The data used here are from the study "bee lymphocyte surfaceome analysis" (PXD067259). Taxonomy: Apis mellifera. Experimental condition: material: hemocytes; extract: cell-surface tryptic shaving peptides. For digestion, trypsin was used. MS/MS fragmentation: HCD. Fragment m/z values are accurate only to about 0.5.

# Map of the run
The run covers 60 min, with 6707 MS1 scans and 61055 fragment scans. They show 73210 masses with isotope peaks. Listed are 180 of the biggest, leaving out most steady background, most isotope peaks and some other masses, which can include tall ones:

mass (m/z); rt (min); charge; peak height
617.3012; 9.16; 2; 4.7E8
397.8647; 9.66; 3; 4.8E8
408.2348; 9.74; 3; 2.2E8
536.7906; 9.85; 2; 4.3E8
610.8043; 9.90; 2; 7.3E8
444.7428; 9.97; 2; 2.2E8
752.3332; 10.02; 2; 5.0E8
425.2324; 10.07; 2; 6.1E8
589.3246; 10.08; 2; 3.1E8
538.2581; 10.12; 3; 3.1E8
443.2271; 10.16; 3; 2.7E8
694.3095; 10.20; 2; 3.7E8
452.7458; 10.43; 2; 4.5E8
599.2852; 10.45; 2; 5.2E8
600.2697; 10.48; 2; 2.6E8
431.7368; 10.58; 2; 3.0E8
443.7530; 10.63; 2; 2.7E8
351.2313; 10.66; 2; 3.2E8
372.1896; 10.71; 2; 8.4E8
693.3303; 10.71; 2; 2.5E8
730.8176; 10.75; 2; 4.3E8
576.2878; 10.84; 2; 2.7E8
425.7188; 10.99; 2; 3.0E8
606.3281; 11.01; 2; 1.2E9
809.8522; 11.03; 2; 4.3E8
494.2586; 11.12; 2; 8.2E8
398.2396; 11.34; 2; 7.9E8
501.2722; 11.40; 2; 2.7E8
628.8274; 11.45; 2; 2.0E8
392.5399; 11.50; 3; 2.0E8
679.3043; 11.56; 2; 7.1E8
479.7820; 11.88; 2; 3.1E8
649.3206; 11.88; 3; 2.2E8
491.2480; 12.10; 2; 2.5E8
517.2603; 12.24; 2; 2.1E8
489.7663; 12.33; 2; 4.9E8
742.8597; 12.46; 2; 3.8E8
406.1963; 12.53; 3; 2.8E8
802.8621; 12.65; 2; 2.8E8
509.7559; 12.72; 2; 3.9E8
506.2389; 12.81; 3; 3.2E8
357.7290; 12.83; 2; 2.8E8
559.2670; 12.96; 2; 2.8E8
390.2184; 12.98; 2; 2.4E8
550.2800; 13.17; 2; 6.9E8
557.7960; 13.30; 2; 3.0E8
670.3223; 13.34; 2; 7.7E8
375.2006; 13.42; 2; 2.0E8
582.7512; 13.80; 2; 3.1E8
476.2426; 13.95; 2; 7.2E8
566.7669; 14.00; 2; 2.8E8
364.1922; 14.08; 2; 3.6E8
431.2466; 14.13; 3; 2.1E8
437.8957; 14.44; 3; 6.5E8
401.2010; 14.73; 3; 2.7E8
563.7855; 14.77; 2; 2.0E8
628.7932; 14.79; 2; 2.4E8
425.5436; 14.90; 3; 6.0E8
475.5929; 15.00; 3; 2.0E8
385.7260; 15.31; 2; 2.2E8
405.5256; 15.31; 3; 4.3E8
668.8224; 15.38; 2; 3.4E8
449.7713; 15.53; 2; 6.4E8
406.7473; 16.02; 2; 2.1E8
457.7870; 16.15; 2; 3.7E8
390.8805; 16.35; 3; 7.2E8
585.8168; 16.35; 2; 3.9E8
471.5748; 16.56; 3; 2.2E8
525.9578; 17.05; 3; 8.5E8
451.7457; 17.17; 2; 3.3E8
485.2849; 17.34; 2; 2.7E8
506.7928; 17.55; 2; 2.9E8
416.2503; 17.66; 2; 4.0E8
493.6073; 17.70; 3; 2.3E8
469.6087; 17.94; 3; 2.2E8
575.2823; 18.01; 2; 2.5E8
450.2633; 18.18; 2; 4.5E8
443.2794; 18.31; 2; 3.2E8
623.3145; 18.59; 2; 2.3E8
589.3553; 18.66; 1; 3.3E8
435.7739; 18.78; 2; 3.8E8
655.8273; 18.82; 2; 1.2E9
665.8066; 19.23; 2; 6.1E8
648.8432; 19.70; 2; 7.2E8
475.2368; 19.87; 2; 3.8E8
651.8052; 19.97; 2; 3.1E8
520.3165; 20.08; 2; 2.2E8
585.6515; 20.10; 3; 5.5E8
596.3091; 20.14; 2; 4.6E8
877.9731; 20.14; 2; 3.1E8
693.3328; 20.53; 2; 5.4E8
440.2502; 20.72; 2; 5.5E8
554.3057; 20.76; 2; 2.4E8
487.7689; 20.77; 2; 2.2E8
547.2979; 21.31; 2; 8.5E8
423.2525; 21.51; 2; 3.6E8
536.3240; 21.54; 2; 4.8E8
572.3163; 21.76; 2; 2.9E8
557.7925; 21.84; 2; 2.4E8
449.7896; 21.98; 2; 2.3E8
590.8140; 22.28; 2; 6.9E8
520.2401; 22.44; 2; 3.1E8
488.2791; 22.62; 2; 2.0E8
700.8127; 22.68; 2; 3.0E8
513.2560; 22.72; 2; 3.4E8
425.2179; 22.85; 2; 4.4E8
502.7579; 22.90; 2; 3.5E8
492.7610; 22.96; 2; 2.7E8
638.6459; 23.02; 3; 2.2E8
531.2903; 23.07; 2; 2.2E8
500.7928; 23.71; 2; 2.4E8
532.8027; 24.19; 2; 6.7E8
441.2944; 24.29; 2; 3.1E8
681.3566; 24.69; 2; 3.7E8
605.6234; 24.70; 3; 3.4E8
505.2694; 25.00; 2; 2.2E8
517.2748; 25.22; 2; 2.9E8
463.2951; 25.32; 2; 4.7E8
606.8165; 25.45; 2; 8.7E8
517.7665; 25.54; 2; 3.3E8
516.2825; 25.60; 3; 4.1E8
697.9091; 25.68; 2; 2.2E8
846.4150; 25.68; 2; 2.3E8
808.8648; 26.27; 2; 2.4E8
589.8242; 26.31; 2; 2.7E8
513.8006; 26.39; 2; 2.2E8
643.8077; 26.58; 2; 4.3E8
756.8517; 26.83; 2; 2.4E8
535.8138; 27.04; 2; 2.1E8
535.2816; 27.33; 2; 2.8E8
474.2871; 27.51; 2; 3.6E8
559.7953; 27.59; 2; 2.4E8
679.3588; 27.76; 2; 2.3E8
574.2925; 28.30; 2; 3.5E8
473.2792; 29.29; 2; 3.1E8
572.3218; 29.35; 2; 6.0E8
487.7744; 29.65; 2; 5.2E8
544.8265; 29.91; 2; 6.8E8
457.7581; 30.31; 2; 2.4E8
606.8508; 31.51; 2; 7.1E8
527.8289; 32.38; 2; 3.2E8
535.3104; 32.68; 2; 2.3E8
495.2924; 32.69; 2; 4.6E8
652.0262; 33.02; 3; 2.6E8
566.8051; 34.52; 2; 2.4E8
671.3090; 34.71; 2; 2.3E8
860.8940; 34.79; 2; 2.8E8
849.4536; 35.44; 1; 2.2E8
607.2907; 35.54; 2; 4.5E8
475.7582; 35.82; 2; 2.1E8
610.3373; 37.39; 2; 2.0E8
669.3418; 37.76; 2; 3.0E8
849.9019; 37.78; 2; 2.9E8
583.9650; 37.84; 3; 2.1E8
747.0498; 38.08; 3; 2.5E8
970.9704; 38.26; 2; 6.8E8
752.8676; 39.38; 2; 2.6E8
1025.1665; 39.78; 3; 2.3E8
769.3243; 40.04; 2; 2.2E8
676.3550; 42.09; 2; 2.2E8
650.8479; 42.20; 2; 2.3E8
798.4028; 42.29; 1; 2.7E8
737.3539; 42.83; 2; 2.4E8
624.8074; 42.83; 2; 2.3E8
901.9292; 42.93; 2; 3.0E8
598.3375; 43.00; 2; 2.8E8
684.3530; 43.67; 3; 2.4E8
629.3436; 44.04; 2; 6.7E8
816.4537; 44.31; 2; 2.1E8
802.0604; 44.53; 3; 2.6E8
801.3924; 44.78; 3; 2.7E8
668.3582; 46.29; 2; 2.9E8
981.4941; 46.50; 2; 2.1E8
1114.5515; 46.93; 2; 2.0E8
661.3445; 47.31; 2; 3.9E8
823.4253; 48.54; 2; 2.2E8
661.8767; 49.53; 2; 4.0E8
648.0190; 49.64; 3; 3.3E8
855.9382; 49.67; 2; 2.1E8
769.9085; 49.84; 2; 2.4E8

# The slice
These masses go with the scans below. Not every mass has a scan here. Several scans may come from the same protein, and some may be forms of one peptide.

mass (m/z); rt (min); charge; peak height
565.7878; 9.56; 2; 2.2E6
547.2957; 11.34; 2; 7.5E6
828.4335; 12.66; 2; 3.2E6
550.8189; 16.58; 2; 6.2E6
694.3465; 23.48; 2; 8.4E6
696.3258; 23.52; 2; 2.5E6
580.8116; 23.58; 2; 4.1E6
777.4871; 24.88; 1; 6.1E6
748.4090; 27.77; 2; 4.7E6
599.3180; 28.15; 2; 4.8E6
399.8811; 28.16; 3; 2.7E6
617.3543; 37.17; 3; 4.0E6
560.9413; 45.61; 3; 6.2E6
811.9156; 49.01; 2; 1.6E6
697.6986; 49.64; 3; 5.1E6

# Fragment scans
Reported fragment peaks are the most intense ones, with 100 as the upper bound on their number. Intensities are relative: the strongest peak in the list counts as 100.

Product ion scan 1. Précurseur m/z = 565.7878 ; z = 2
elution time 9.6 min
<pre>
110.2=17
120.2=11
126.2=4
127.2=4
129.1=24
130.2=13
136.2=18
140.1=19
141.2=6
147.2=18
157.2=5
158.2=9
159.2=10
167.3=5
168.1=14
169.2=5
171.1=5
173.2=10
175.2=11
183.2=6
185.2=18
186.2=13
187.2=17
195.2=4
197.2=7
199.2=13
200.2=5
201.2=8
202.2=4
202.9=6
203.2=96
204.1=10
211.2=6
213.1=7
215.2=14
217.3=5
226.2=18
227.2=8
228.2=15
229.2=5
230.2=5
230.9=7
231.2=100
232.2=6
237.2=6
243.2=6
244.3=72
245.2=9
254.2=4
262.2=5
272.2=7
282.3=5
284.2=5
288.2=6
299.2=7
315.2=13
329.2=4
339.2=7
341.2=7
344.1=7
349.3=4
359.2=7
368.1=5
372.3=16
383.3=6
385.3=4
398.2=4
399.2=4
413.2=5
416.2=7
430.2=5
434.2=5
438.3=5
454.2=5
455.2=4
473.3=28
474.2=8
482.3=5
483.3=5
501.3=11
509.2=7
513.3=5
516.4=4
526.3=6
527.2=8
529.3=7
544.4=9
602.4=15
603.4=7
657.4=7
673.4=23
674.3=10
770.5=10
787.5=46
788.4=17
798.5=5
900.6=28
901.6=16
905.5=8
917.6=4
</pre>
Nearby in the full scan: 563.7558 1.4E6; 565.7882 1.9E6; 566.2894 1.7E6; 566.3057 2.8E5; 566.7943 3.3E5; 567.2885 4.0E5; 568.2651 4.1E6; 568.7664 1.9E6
Fragment assignments:
ion	m/z
y1 +K	147.2
y2 +P	244.3
y3 +A	315.2
y4 +G	372.3
y5 +T	473.3
y6 +E	602.4
y7 +A	673.4
y8 +N	787.5
y9 +I	900.6
b2 +TE	231.2
b5 +INA	529.3
y1-H2O	129.1
y2-H2O	226.2
b2-H2O	213.1
b8-H2O	798.5
a2	203.2
a4	430.2
a5	501.3
y5 M+1	474.2
y6 M+1	603.4
y7 M+1	674.3
y8 M+1	788.4
y9 M+1	901.6
Peptide call: TEINAETGAPK (very high)
Protein: long-chain-fatty-acid--CoA ligase (551837, A0A7M7H593)

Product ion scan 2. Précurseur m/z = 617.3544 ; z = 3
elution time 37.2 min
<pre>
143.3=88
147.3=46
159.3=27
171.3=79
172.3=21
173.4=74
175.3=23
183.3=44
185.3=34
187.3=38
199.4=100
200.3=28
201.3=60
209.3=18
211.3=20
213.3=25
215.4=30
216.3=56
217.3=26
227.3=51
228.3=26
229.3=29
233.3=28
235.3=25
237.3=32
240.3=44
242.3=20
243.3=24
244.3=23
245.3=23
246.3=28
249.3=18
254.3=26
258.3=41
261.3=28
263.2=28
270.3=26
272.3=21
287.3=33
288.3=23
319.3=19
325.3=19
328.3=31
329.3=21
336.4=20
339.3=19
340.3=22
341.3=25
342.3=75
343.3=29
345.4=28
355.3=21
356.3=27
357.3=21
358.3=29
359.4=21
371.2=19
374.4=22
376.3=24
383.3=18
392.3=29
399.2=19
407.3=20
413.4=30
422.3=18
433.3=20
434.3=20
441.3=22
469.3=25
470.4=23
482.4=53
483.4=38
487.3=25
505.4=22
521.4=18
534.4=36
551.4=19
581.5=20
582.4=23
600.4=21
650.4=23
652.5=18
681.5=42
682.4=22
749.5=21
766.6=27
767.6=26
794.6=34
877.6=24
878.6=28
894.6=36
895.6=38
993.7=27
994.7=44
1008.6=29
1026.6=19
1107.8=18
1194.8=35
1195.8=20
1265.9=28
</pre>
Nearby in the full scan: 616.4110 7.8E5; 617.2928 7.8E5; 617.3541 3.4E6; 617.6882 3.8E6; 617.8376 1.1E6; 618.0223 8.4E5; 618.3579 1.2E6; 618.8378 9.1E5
Fragment assignments:
ion	m/z
y1 +K	147.3
y2 +V	246.3
y3 +V	345.4
y3++	173.4
y4 +H	482.4
y5 +V	581.5
y6 +A	652.5
y7 +N	766.6
y8 +Q	894.6
y9 +V	993.7
b2 +VA	171.3
b3 +S	258.3
b4 +L	371.2
y2-NH3	229.3
y3-NH3	328.3
y8-NH3	877.6
a2	143.3
Peptide call: VASLSQASLVQNAVHVVK (very high)
Protein: Nuclear pore complex protein Nup154 isoform X1 (LOC412721, A0A7M7IN56)

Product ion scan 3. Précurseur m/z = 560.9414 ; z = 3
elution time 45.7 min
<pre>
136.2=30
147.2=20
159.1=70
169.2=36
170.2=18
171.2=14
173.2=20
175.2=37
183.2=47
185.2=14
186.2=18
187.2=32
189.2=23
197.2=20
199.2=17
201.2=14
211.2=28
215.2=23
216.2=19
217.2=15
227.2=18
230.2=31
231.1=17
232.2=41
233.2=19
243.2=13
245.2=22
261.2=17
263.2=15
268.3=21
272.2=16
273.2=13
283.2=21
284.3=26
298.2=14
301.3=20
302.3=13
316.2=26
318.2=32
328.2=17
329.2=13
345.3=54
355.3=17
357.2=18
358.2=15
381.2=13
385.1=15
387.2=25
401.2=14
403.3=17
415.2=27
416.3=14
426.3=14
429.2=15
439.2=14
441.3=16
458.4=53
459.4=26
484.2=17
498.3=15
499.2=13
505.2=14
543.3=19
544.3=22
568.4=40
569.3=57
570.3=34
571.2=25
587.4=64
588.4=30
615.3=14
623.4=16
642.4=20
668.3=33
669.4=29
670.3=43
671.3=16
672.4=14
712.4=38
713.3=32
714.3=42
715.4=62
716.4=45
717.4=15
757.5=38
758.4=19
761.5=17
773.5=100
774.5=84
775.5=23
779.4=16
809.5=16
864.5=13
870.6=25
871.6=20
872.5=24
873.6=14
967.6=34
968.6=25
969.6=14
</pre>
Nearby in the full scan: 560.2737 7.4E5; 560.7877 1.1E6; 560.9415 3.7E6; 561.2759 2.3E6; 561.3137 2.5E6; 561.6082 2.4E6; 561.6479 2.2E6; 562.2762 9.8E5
Fragment assignments: no assignments
Peptide call: unassigned

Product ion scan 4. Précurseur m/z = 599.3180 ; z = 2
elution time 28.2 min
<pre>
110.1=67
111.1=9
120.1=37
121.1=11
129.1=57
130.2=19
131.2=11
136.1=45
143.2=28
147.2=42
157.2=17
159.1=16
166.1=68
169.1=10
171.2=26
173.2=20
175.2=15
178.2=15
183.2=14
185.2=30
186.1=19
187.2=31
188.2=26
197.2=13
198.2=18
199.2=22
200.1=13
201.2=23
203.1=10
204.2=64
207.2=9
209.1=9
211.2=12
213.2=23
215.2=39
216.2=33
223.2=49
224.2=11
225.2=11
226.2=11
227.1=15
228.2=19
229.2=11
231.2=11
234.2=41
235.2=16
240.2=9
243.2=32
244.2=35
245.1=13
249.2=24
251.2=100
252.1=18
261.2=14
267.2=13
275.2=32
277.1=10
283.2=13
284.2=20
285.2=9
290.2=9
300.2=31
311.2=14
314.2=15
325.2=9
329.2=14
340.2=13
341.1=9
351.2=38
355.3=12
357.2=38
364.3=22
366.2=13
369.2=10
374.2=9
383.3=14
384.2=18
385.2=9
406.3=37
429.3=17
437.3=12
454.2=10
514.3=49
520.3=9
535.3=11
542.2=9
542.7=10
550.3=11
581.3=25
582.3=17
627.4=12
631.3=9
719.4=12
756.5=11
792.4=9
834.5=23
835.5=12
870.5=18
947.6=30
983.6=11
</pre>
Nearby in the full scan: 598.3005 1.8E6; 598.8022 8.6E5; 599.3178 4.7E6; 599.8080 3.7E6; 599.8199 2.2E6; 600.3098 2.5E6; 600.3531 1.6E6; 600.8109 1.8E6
Fragment assignments:
ion	m/z
y1 +K	147.2
y2 +G	204.2
y3 +A	275.2
y4 +M	406.3
y5 +E	535.3
y7 +AL	719.4
y8 +D	834.5
y9 +L	947.6
b2 +IH	251.2
b3 +L	364.3
b5 +DA	550.3
y1-H2O	129.1
a2	223.2
H immonium	110.1
y8 M+1	835.5
Peptide call: IHLDALEMAGK (very high)
Protein: Nuclear pore complex protein Nup154 isoform X1 (LOC412721, A0A7M7IN56)

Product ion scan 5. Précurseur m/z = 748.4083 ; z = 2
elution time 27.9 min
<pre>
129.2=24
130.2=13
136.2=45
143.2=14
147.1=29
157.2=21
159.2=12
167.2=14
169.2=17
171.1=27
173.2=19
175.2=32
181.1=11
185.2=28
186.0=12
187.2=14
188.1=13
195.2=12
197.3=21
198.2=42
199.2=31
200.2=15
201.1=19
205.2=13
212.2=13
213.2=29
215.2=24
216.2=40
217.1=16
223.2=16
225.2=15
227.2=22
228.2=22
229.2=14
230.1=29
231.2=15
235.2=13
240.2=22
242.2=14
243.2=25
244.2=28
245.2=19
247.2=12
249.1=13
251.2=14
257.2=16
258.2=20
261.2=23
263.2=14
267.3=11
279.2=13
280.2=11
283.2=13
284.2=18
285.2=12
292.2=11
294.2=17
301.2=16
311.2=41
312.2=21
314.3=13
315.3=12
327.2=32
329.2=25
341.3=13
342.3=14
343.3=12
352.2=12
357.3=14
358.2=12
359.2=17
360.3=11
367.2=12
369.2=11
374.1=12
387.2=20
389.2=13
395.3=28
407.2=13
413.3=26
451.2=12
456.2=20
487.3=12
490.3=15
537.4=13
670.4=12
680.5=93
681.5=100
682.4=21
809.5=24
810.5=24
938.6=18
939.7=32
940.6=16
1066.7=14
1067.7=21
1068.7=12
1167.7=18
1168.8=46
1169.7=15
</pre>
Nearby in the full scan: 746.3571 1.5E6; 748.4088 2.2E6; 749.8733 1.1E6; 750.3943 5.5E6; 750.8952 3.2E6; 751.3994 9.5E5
Fragment assignments:
ion	m/z
y1 +R	175.2
y6	680.5
y7 +E	809.5
y8 +E	938.6
y9 +Q	1066.7
y10 +T	1167.7
b2 +QS	216.2
b3 +I	329.2
y1-H2O	157.2
y2-NH3	257.2
b2-H2O	198.2
b3-H2O	311.2
b4-NH3	413.3
b6-NH3	670.4
a3	301.2
Peptide call: QSITQEEPPLVVR (very high)
Protein: Nuclear pore complex protein Nup154 isoform X1 (LOC412721, A0A7M7IN56)

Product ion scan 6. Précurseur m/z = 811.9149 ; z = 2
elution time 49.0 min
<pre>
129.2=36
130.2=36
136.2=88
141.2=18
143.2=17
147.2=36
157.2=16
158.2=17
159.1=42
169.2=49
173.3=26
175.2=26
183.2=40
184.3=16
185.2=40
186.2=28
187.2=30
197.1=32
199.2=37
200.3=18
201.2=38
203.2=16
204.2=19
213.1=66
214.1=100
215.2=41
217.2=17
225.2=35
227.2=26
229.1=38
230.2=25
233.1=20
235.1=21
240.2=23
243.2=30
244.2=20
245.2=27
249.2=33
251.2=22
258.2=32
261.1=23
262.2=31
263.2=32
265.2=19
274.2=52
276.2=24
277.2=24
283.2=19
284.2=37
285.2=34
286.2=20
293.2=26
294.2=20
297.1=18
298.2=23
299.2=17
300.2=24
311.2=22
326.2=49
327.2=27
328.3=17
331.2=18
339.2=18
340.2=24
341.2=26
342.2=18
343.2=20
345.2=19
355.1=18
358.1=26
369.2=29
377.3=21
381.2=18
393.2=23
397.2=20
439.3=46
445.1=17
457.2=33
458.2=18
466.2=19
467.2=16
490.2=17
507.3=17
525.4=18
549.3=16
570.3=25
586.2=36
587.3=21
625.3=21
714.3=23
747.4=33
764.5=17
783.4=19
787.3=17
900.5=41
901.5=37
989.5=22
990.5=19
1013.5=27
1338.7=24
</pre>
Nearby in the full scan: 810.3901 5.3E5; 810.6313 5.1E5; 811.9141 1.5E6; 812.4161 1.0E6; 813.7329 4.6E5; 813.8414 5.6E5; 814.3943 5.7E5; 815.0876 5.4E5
Fragment assignments:
ion	m/z
y1 +K	147.2
y2 +E	276.2
y3 +Y	439.3
y4 +F	586.2
y5 +Q	714.3
y6 +W	900.5
y7 +L	1013.5
y7++	507.3
y10 +PDL	1338.7
b2 +VN	214.1
y1-H2O	129.2
b2-NH3	197.1
Y immonium	136.2
W immonium	159.1
Peptide call: VNAPDLLWQFYEK (very high)
Protein: Nuclear pore complex protein Nup154 isoform X1 (LOC412721, A0A7M7IN56)

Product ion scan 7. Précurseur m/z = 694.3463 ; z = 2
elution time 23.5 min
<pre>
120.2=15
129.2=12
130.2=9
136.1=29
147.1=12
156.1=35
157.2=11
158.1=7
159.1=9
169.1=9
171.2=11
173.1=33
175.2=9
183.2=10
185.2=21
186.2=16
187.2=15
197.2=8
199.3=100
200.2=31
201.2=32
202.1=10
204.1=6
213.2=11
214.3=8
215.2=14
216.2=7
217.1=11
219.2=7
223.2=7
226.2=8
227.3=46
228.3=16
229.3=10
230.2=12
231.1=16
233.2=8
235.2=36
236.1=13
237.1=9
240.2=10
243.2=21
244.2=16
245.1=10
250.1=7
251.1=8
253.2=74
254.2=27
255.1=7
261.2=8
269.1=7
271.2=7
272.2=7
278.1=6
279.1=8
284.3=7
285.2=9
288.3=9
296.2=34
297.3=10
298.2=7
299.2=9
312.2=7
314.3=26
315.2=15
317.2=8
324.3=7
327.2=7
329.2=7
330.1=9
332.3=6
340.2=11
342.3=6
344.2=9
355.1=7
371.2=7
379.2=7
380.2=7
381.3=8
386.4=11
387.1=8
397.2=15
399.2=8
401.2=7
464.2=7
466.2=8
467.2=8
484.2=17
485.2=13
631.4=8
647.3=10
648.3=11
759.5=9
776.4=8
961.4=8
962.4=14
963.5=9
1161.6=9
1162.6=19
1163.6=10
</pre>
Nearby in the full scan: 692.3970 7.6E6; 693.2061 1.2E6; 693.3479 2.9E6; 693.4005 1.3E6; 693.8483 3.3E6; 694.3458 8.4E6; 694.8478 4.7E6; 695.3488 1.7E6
Fragment assignments:
ion	m/z
y1 +H	156.1
y2 +P	253.2
y3 +S	340.2
y4 +G	397.2
y5 +S	484.2
y6 +Y	647.3
y6++	324.3
y7 +E	776.4
y9 +GQ	961.4
y11 +SL	1161.6
b2 +II	227.3
b3 +S	314.3
y2-H2O	235.2
y4-H2O	379.2
b3-H2O	296.2
a2	199.3
Y immonium	136.1
Peptide call: IISLGQEYSGSPH (very high)
Protein: Nuclear pore complex protein Nup154 isoform X1 (LOC412721, A0A7M7IN56)

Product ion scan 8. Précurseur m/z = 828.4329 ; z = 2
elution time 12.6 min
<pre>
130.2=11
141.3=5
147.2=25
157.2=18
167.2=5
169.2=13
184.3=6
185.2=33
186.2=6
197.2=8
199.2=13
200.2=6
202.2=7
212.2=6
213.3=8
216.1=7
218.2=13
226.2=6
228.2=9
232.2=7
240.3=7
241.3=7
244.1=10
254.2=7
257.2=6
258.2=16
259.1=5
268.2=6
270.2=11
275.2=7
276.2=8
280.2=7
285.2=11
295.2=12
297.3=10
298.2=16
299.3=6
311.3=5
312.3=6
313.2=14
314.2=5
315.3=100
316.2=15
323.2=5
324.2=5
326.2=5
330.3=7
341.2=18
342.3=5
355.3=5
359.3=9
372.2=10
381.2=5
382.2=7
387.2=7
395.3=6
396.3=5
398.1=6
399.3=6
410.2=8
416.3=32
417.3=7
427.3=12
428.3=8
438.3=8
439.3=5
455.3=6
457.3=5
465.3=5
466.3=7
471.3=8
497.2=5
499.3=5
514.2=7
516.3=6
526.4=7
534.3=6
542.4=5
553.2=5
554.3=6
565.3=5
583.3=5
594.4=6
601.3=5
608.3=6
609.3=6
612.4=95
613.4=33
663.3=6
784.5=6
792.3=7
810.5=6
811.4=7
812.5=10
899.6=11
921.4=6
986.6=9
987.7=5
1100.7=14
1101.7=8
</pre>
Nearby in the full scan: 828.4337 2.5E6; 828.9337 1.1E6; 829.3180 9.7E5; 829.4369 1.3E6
Fragment assignments:
ion	m/z
y1 +K	147.2
y2 +A	218.2
y3 +P	315.3
y4 +T	416.3
y6 +PV	612.4
y8 +TV	812.5
y9 +S	899.6
y10 +S	986.6
y11 +N	1100.7
b2 +VG	157.2
b3 +S	244.1
b4 +P	341.2
b5 +S	428.3
y1-NH3	130.2
y3-H2O	297.3
y3-NH3	298.2
y6-H2O	594.4
b3-H2O	226.2
b4-H2O	323.2
b5-H2O	410.2
a3	216.1
a4	313.2
y4 M+1	417.3
y6 M+1	613.4
y10 M+1	987.7
y11 M+1	1101.7
Peptide call: VGSPSQNSSTVPVTPAK (very high)
Protein: Nuclear pore complex protein Nup154 isoform X1 (LOC412721, A0A7M7IN56)

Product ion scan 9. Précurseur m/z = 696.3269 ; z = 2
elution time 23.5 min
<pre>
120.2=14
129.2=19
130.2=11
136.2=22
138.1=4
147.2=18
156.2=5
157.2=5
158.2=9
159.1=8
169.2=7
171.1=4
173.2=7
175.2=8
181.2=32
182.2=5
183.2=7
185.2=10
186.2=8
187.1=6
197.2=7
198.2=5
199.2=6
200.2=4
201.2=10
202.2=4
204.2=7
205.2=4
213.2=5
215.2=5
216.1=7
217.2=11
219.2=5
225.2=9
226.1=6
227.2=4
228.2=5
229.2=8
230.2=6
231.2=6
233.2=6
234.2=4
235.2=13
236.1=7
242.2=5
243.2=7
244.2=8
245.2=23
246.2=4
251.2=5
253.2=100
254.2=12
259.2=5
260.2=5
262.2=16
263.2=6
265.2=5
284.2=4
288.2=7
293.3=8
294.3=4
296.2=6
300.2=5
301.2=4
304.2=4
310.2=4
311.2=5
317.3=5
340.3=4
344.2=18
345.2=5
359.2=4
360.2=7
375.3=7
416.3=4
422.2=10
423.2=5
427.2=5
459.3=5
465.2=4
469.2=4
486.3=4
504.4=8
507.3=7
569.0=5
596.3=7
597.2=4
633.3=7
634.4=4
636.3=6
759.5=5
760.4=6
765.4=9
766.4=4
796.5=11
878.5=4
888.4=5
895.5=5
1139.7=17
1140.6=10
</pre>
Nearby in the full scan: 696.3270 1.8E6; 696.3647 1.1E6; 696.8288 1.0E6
Fragment assignments:
ion	m/z
y1 +K	147.2
y2 +D	262.2
y3 +I	375.3
y4 +E	504.4
y5 +E	633.3
y6 +Y	796.5
y7 +V	895.5
y9 +PF	1139.7
b2 +HD	253.2
b5 +PFV	596.3
b6 +Y	759.5
b7 +E	888.4
y1-H2O	129.2
y2-H2O	244.2
y2-NH3	245.2
y4-H2O	486.3
b2-H2O	235.2
a2	225.2
F immonium	120.2
Y immonium	136.2
y9 M+1	1140.6
Peptide call: HDPFVYEEIDK (very high)
Protein: long-chain-fatty-acid--CoA ligase (551837, A0A7M7H593)

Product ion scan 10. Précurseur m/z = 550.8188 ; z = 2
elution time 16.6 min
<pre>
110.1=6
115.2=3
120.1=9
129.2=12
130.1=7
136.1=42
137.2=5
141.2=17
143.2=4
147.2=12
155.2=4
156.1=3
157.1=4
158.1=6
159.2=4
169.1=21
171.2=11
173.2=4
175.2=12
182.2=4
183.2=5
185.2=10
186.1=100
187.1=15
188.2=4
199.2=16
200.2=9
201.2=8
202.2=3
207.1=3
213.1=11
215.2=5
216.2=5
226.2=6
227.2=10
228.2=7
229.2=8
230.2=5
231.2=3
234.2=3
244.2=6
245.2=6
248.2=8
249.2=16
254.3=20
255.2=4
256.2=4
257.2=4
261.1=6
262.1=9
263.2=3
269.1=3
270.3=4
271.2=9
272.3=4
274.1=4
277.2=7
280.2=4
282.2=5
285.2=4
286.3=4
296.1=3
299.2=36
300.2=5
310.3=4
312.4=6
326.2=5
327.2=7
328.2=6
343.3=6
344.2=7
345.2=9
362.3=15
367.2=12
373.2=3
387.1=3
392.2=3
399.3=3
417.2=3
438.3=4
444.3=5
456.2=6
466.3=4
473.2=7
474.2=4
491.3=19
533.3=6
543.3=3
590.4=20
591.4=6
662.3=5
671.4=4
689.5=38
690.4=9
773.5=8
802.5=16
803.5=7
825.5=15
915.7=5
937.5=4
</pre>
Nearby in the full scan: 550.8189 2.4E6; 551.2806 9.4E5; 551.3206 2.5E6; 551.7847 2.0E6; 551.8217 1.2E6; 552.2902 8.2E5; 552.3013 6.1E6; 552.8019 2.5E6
Fragment assignments:
ion	m/z
y1 +K	147.2
y2 +T	248.2
y3 +N	362.3
y4 +E	491.3
y5 +V	590.4
y6 +V	689.5
y7 +I	802.5
b2 +AN	186.1
b3 +I	299.2
y1-H2O	129.2
y6-H2O	671.4
b2-NH3	169.1
b3-NH3	282.2
a2	158.1
a3	271.2
y6++ or y3-NH3	345.2
y5 M+1	591.4
y6 M+1	690.4
y7 M+1	803.5
Peptide call: ANIIVVENTK (very high)
Protein: long-chain-fatty-acid--CoA ligase (551837, A0A7M7H593)

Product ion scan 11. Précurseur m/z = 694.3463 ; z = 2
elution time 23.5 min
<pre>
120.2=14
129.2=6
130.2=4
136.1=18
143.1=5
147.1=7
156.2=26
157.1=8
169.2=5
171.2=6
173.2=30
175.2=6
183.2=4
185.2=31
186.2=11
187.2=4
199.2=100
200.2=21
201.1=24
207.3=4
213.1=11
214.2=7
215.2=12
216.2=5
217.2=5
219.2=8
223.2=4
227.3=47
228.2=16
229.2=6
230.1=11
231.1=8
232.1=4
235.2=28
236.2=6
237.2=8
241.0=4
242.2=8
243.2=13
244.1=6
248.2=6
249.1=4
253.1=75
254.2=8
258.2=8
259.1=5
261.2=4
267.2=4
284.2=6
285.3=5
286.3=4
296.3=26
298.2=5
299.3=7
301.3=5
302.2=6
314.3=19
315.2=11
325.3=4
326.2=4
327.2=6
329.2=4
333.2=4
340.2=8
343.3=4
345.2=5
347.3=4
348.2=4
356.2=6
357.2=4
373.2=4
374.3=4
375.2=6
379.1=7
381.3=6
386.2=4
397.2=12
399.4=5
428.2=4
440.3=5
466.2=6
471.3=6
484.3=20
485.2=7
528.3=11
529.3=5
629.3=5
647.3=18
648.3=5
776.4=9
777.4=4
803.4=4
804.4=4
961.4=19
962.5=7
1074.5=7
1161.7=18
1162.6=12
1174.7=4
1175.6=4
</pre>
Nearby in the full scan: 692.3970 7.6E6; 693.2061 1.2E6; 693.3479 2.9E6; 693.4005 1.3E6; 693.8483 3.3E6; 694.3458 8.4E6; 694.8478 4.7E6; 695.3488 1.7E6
The same precursor as scan 7 and at about the same time. The peaks in common include scan 7's y1, y2, y3, y4, y6, y7, y9 and y11.
Fragment assignments:
ion	m/z
y1 +H	156.2
y2 +P	253.1
y3 +S	340.2
y4 +G	397.2
y6 +YS	647.3
y7 +E	776.4
y9 +GQ	961.4
y10 +L	1074.5
y11 +S	1161.7
b2 +II	227.3
b3 +S	314.3
y2-H2O	235.2
b3-H2O	296.3
a2	199.2
a4	399.4
y5 or b5	484.3
Y immonium	136.1
y6 M+1	648.3
y7 M+1	777.4
y9 M+1	962.5
y11 M+1	1162.6
Peptide call: IISLGQEYSGSPH (very high)
Protein: Nuclear pore complex protein Nup154 isoform X1 (LOC412721, A0A7M7IN56)

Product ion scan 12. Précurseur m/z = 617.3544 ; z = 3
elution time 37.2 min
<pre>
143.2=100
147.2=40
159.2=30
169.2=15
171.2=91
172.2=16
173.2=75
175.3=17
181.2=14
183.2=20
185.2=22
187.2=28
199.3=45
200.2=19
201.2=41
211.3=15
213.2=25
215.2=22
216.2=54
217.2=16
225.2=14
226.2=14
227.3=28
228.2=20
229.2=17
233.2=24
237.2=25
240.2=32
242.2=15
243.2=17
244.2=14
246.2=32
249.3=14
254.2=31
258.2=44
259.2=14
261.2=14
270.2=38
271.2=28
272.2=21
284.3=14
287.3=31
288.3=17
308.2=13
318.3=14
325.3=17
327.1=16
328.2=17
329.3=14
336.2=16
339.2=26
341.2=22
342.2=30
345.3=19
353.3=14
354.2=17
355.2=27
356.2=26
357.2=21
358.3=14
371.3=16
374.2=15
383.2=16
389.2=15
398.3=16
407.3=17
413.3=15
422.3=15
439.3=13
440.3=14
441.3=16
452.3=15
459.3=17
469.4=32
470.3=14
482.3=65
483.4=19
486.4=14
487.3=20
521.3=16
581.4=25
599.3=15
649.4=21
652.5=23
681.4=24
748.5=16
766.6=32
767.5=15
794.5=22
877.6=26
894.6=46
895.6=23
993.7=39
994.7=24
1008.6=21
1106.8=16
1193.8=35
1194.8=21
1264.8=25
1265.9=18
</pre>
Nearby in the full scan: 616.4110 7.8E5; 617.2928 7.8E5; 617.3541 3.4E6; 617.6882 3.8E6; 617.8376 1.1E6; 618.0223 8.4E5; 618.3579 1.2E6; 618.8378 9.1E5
Same precursor as scan 2 and at about the same time. The peaks in common include scan 2's y3, y3++, y4, y5, y6, y7, y8 and y9.
Fragment assignments:
ion	m/z
y1 +K	147.2
y2 +V	246.2
y3 +V	345.3
y3++	173.2
y4 +H	482.3
y5 +V	581.4
y6 +A	652.5
y7 +N	766.6
y8 +Q	894.6
y9 +V	993.7
y10 +L	1106.8
y11 +S	1193.8
y12 +A	1264.8
b2 +VA	171.2
b3 +S	258.2
b4 +L	371.3
y7-H2O	748.5
y8-NH3	877.6
b3-H2O	240.2
b4-H2O	353.3
b5-H2O	440.3
a2	143.2
y4 M+1	483.4
y7 M+1	767.5
y8 M+1	895.6
y9 M+1	994.7
y11 M+1	1194.8
y12 M+1	1265.9
Peptide call: VASLSQASLVQNAVHVVK (very high)
Protein: Nuclear pore complex protein Nup154 isoform X1 (LOC412721, A0A7M7IN56)

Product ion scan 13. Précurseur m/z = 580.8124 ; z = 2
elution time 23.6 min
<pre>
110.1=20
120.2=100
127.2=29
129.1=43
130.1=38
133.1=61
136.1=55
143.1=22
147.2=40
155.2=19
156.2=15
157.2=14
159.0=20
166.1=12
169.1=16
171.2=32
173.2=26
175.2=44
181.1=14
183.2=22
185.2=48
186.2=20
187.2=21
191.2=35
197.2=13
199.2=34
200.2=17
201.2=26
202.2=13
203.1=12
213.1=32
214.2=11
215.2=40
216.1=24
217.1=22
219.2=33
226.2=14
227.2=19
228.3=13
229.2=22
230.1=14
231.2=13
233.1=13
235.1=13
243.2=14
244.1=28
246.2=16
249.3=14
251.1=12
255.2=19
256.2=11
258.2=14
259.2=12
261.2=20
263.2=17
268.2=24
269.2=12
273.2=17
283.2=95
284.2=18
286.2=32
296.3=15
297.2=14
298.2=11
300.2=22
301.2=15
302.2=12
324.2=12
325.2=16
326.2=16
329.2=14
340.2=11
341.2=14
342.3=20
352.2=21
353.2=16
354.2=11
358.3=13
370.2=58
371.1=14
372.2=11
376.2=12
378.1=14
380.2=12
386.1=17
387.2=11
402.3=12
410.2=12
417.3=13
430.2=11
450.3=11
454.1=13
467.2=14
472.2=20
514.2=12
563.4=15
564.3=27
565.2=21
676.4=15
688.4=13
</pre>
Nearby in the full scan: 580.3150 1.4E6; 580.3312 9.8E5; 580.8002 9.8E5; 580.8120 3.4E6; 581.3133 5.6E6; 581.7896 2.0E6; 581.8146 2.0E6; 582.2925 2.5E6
Fragment assignments: no assignments
Peptide call: no reliable match

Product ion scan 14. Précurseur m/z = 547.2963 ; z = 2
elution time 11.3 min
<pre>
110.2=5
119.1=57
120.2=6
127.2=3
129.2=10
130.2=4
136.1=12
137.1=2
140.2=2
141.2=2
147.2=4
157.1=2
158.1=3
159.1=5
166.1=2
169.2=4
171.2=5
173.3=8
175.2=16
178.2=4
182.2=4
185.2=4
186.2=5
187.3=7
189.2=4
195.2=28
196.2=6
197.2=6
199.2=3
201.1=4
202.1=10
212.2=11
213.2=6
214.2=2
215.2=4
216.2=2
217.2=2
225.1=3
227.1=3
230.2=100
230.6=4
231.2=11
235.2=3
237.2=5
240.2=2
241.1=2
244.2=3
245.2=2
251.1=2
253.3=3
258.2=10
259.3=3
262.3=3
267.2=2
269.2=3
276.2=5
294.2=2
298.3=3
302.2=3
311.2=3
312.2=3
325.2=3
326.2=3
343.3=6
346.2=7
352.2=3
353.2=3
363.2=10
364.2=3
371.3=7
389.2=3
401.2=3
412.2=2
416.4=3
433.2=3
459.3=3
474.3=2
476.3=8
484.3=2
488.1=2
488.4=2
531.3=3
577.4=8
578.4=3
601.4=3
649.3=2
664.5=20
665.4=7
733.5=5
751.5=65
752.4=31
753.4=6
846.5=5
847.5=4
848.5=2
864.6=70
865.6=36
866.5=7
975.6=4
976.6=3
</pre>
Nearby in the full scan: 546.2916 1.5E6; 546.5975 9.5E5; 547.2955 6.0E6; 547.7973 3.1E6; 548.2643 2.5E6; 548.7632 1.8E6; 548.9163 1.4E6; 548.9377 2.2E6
Fragment assignments:
ion	m/z
y1 +R	175.2
y2 +T	276.2
y3 +S	363.2
y4 +I	476.3
y5 +T	577.4
y6 +S	664.5
y7 +S	751.5
y8 +I	864.6
b2 +TQ	230.2
b3 +I	343.3
y1-H2O	157.1
y1-NH3	158.1
y2-H2O	258.2
y3-NH3	346.2
y4-NH3	459.3
y8-H2O	846.5
b2-H2O	212.2
b3-H2O	325.2
b4-H2O	412.2
b6-NH3	601.4
a2	202.1
y3 M+1	364.2
y5 M+1	578.4
y6 M+1	665.4
y7 M+1	752.4
y8 M+1	865.6
Peptide call: TQISSTISTR (very high)
Protein: Nuclear pore complex protein Nup154 isoform X1 (LOC412721, A0A7M7IN56)

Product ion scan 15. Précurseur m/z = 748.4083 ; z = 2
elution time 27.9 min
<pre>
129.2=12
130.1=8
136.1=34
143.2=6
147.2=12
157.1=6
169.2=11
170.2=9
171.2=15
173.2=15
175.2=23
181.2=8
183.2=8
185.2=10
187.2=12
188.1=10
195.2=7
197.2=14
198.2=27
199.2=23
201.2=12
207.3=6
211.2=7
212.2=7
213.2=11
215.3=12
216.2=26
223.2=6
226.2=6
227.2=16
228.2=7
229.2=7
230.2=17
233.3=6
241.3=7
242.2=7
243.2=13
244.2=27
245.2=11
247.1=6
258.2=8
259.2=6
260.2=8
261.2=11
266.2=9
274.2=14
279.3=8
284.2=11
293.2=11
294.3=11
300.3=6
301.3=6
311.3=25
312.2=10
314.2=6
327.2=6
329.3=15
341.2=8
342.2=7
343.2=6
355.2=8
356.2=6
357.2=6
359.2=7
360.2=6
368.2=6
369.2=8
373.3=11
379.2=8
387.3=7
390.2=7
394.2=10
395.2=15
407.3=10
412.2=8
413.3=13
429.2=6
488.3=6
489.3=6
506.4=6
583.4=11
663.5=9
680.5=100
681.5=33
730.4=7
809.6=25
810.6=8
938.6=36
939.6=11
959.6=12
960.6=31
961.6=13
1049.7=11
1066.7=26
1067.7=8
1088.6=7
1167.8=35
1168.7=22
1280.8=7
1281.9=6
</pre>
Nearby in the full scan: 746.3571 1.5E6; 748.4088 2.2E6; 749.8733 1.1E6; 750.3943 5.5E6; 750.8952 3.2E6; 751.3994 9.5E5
The same precursor as scan 5 and at about the same time. The peaks in common include scan 5's b2, b3, y1, y6, y7, y8, y9 and y10.
Fragment assignments:
ion	m/z
y1 +R	175.2
y2 +V	274.2
y3 +V	373.3
y5 +PL	583.4
y6 +P	680.5
y7 +E	809.6
y8 +E	938.6
y9 +Q	1066.7
y10 +T	1167.8
y11 +I	1280.8
b2 +QS	216.2
b3 +I	329.3
y1-H2O	157.1
y6-NH3	663.5
b2-H2O	198.2
b3-H2O	311.3
b4-H2O	412.2
b4-NH3	413.3
y6 M+1	681.5
y7 M+1	810.6
y8 M+1	939.6
y9 M+1	1067.7
y10 M+1	1168.7
y11 M+1	1281.9
Peptide call: QSITQEEPPLVVR (very high)
Protein: Nuclear pore complex protein Nup154 isoform X1 (LOC412721, A0A7M7IN56)

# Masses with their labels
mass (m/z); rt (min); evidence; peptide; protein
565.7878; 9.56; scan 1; TEINAETGAPK; long-chain-fatty-acid--CoA ligase (A0A7M7H593)
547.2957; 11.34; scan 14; TQISSTISTR; Nuclear pore complex protein Nup154 isoform X1 (A0A7M7IN56)
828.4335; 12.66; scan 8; VGSPSQNSSTVPVTPAK; Nuclear pore complex protein Nup154 isoform X1 (A0A7M7IN56)
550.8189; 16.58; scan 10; ANIIVVENTK; long-chain-fatty-acid--CoA ligase (A0A7M7H593)
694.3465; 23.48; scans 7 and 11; IISLGQEYSGSPH; Nuclear pore complex protein Nup154 isoform X1 (A0A7M7IN56)
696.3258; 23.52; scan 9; HDPFVYEEIDK; long-chain-fatty-acid--CoA ligase (A0A7M7H593)
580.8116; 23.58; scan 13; unlabelled; -
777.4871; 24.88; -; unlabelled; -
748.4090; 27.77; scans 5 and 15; QSITQEEPPLVVR; Nuclear pore complex protein Nup154 isoform X1 (A0A7M7IN56)
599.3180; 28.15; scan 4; IHLDALEMAGK; Nuclear pore complex protein Nup154 isoform X1 (A0A7M7IN56)
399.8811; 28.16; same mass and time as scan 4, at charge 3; IHLDALEMAGK; Nuclear pore complex protein Nup154 isoform X1 (A0A7M7IN56)
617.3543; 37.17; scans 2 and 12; VASLSQASLVQNAVHVVK; Nuclear pore complex protein Nup154 isoform X1 (A0A7M7IN56)
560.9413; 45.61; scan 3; unlabelled; -
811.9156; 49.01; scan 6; VNAPDLLWQFYEK; Nuclear pore complex protein Nup154 isoform X1 (A0A7M7IN56)
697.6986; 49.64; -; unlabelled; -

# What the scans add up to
- Scans 1, 9 and 10: 3 peptides of long-chain-fatty-acid--CoA ligase (551837, A0A7M7H593). These scans cover residues 176-185, 582-592 and 620-630 of its 687 residues.
- Scans 2, 4, 5, 6, 7, 8, 11, 12, 14 and 15: 7 peptides of Nuclear pore complex protein Nup154 isoform X1 (LOC412721, A0A7M7IN56). These scans cover residues 11-21, 298-315, 456-468, 637-646, 918-934, 984-996 and 1153-1165 of its 1291 residues.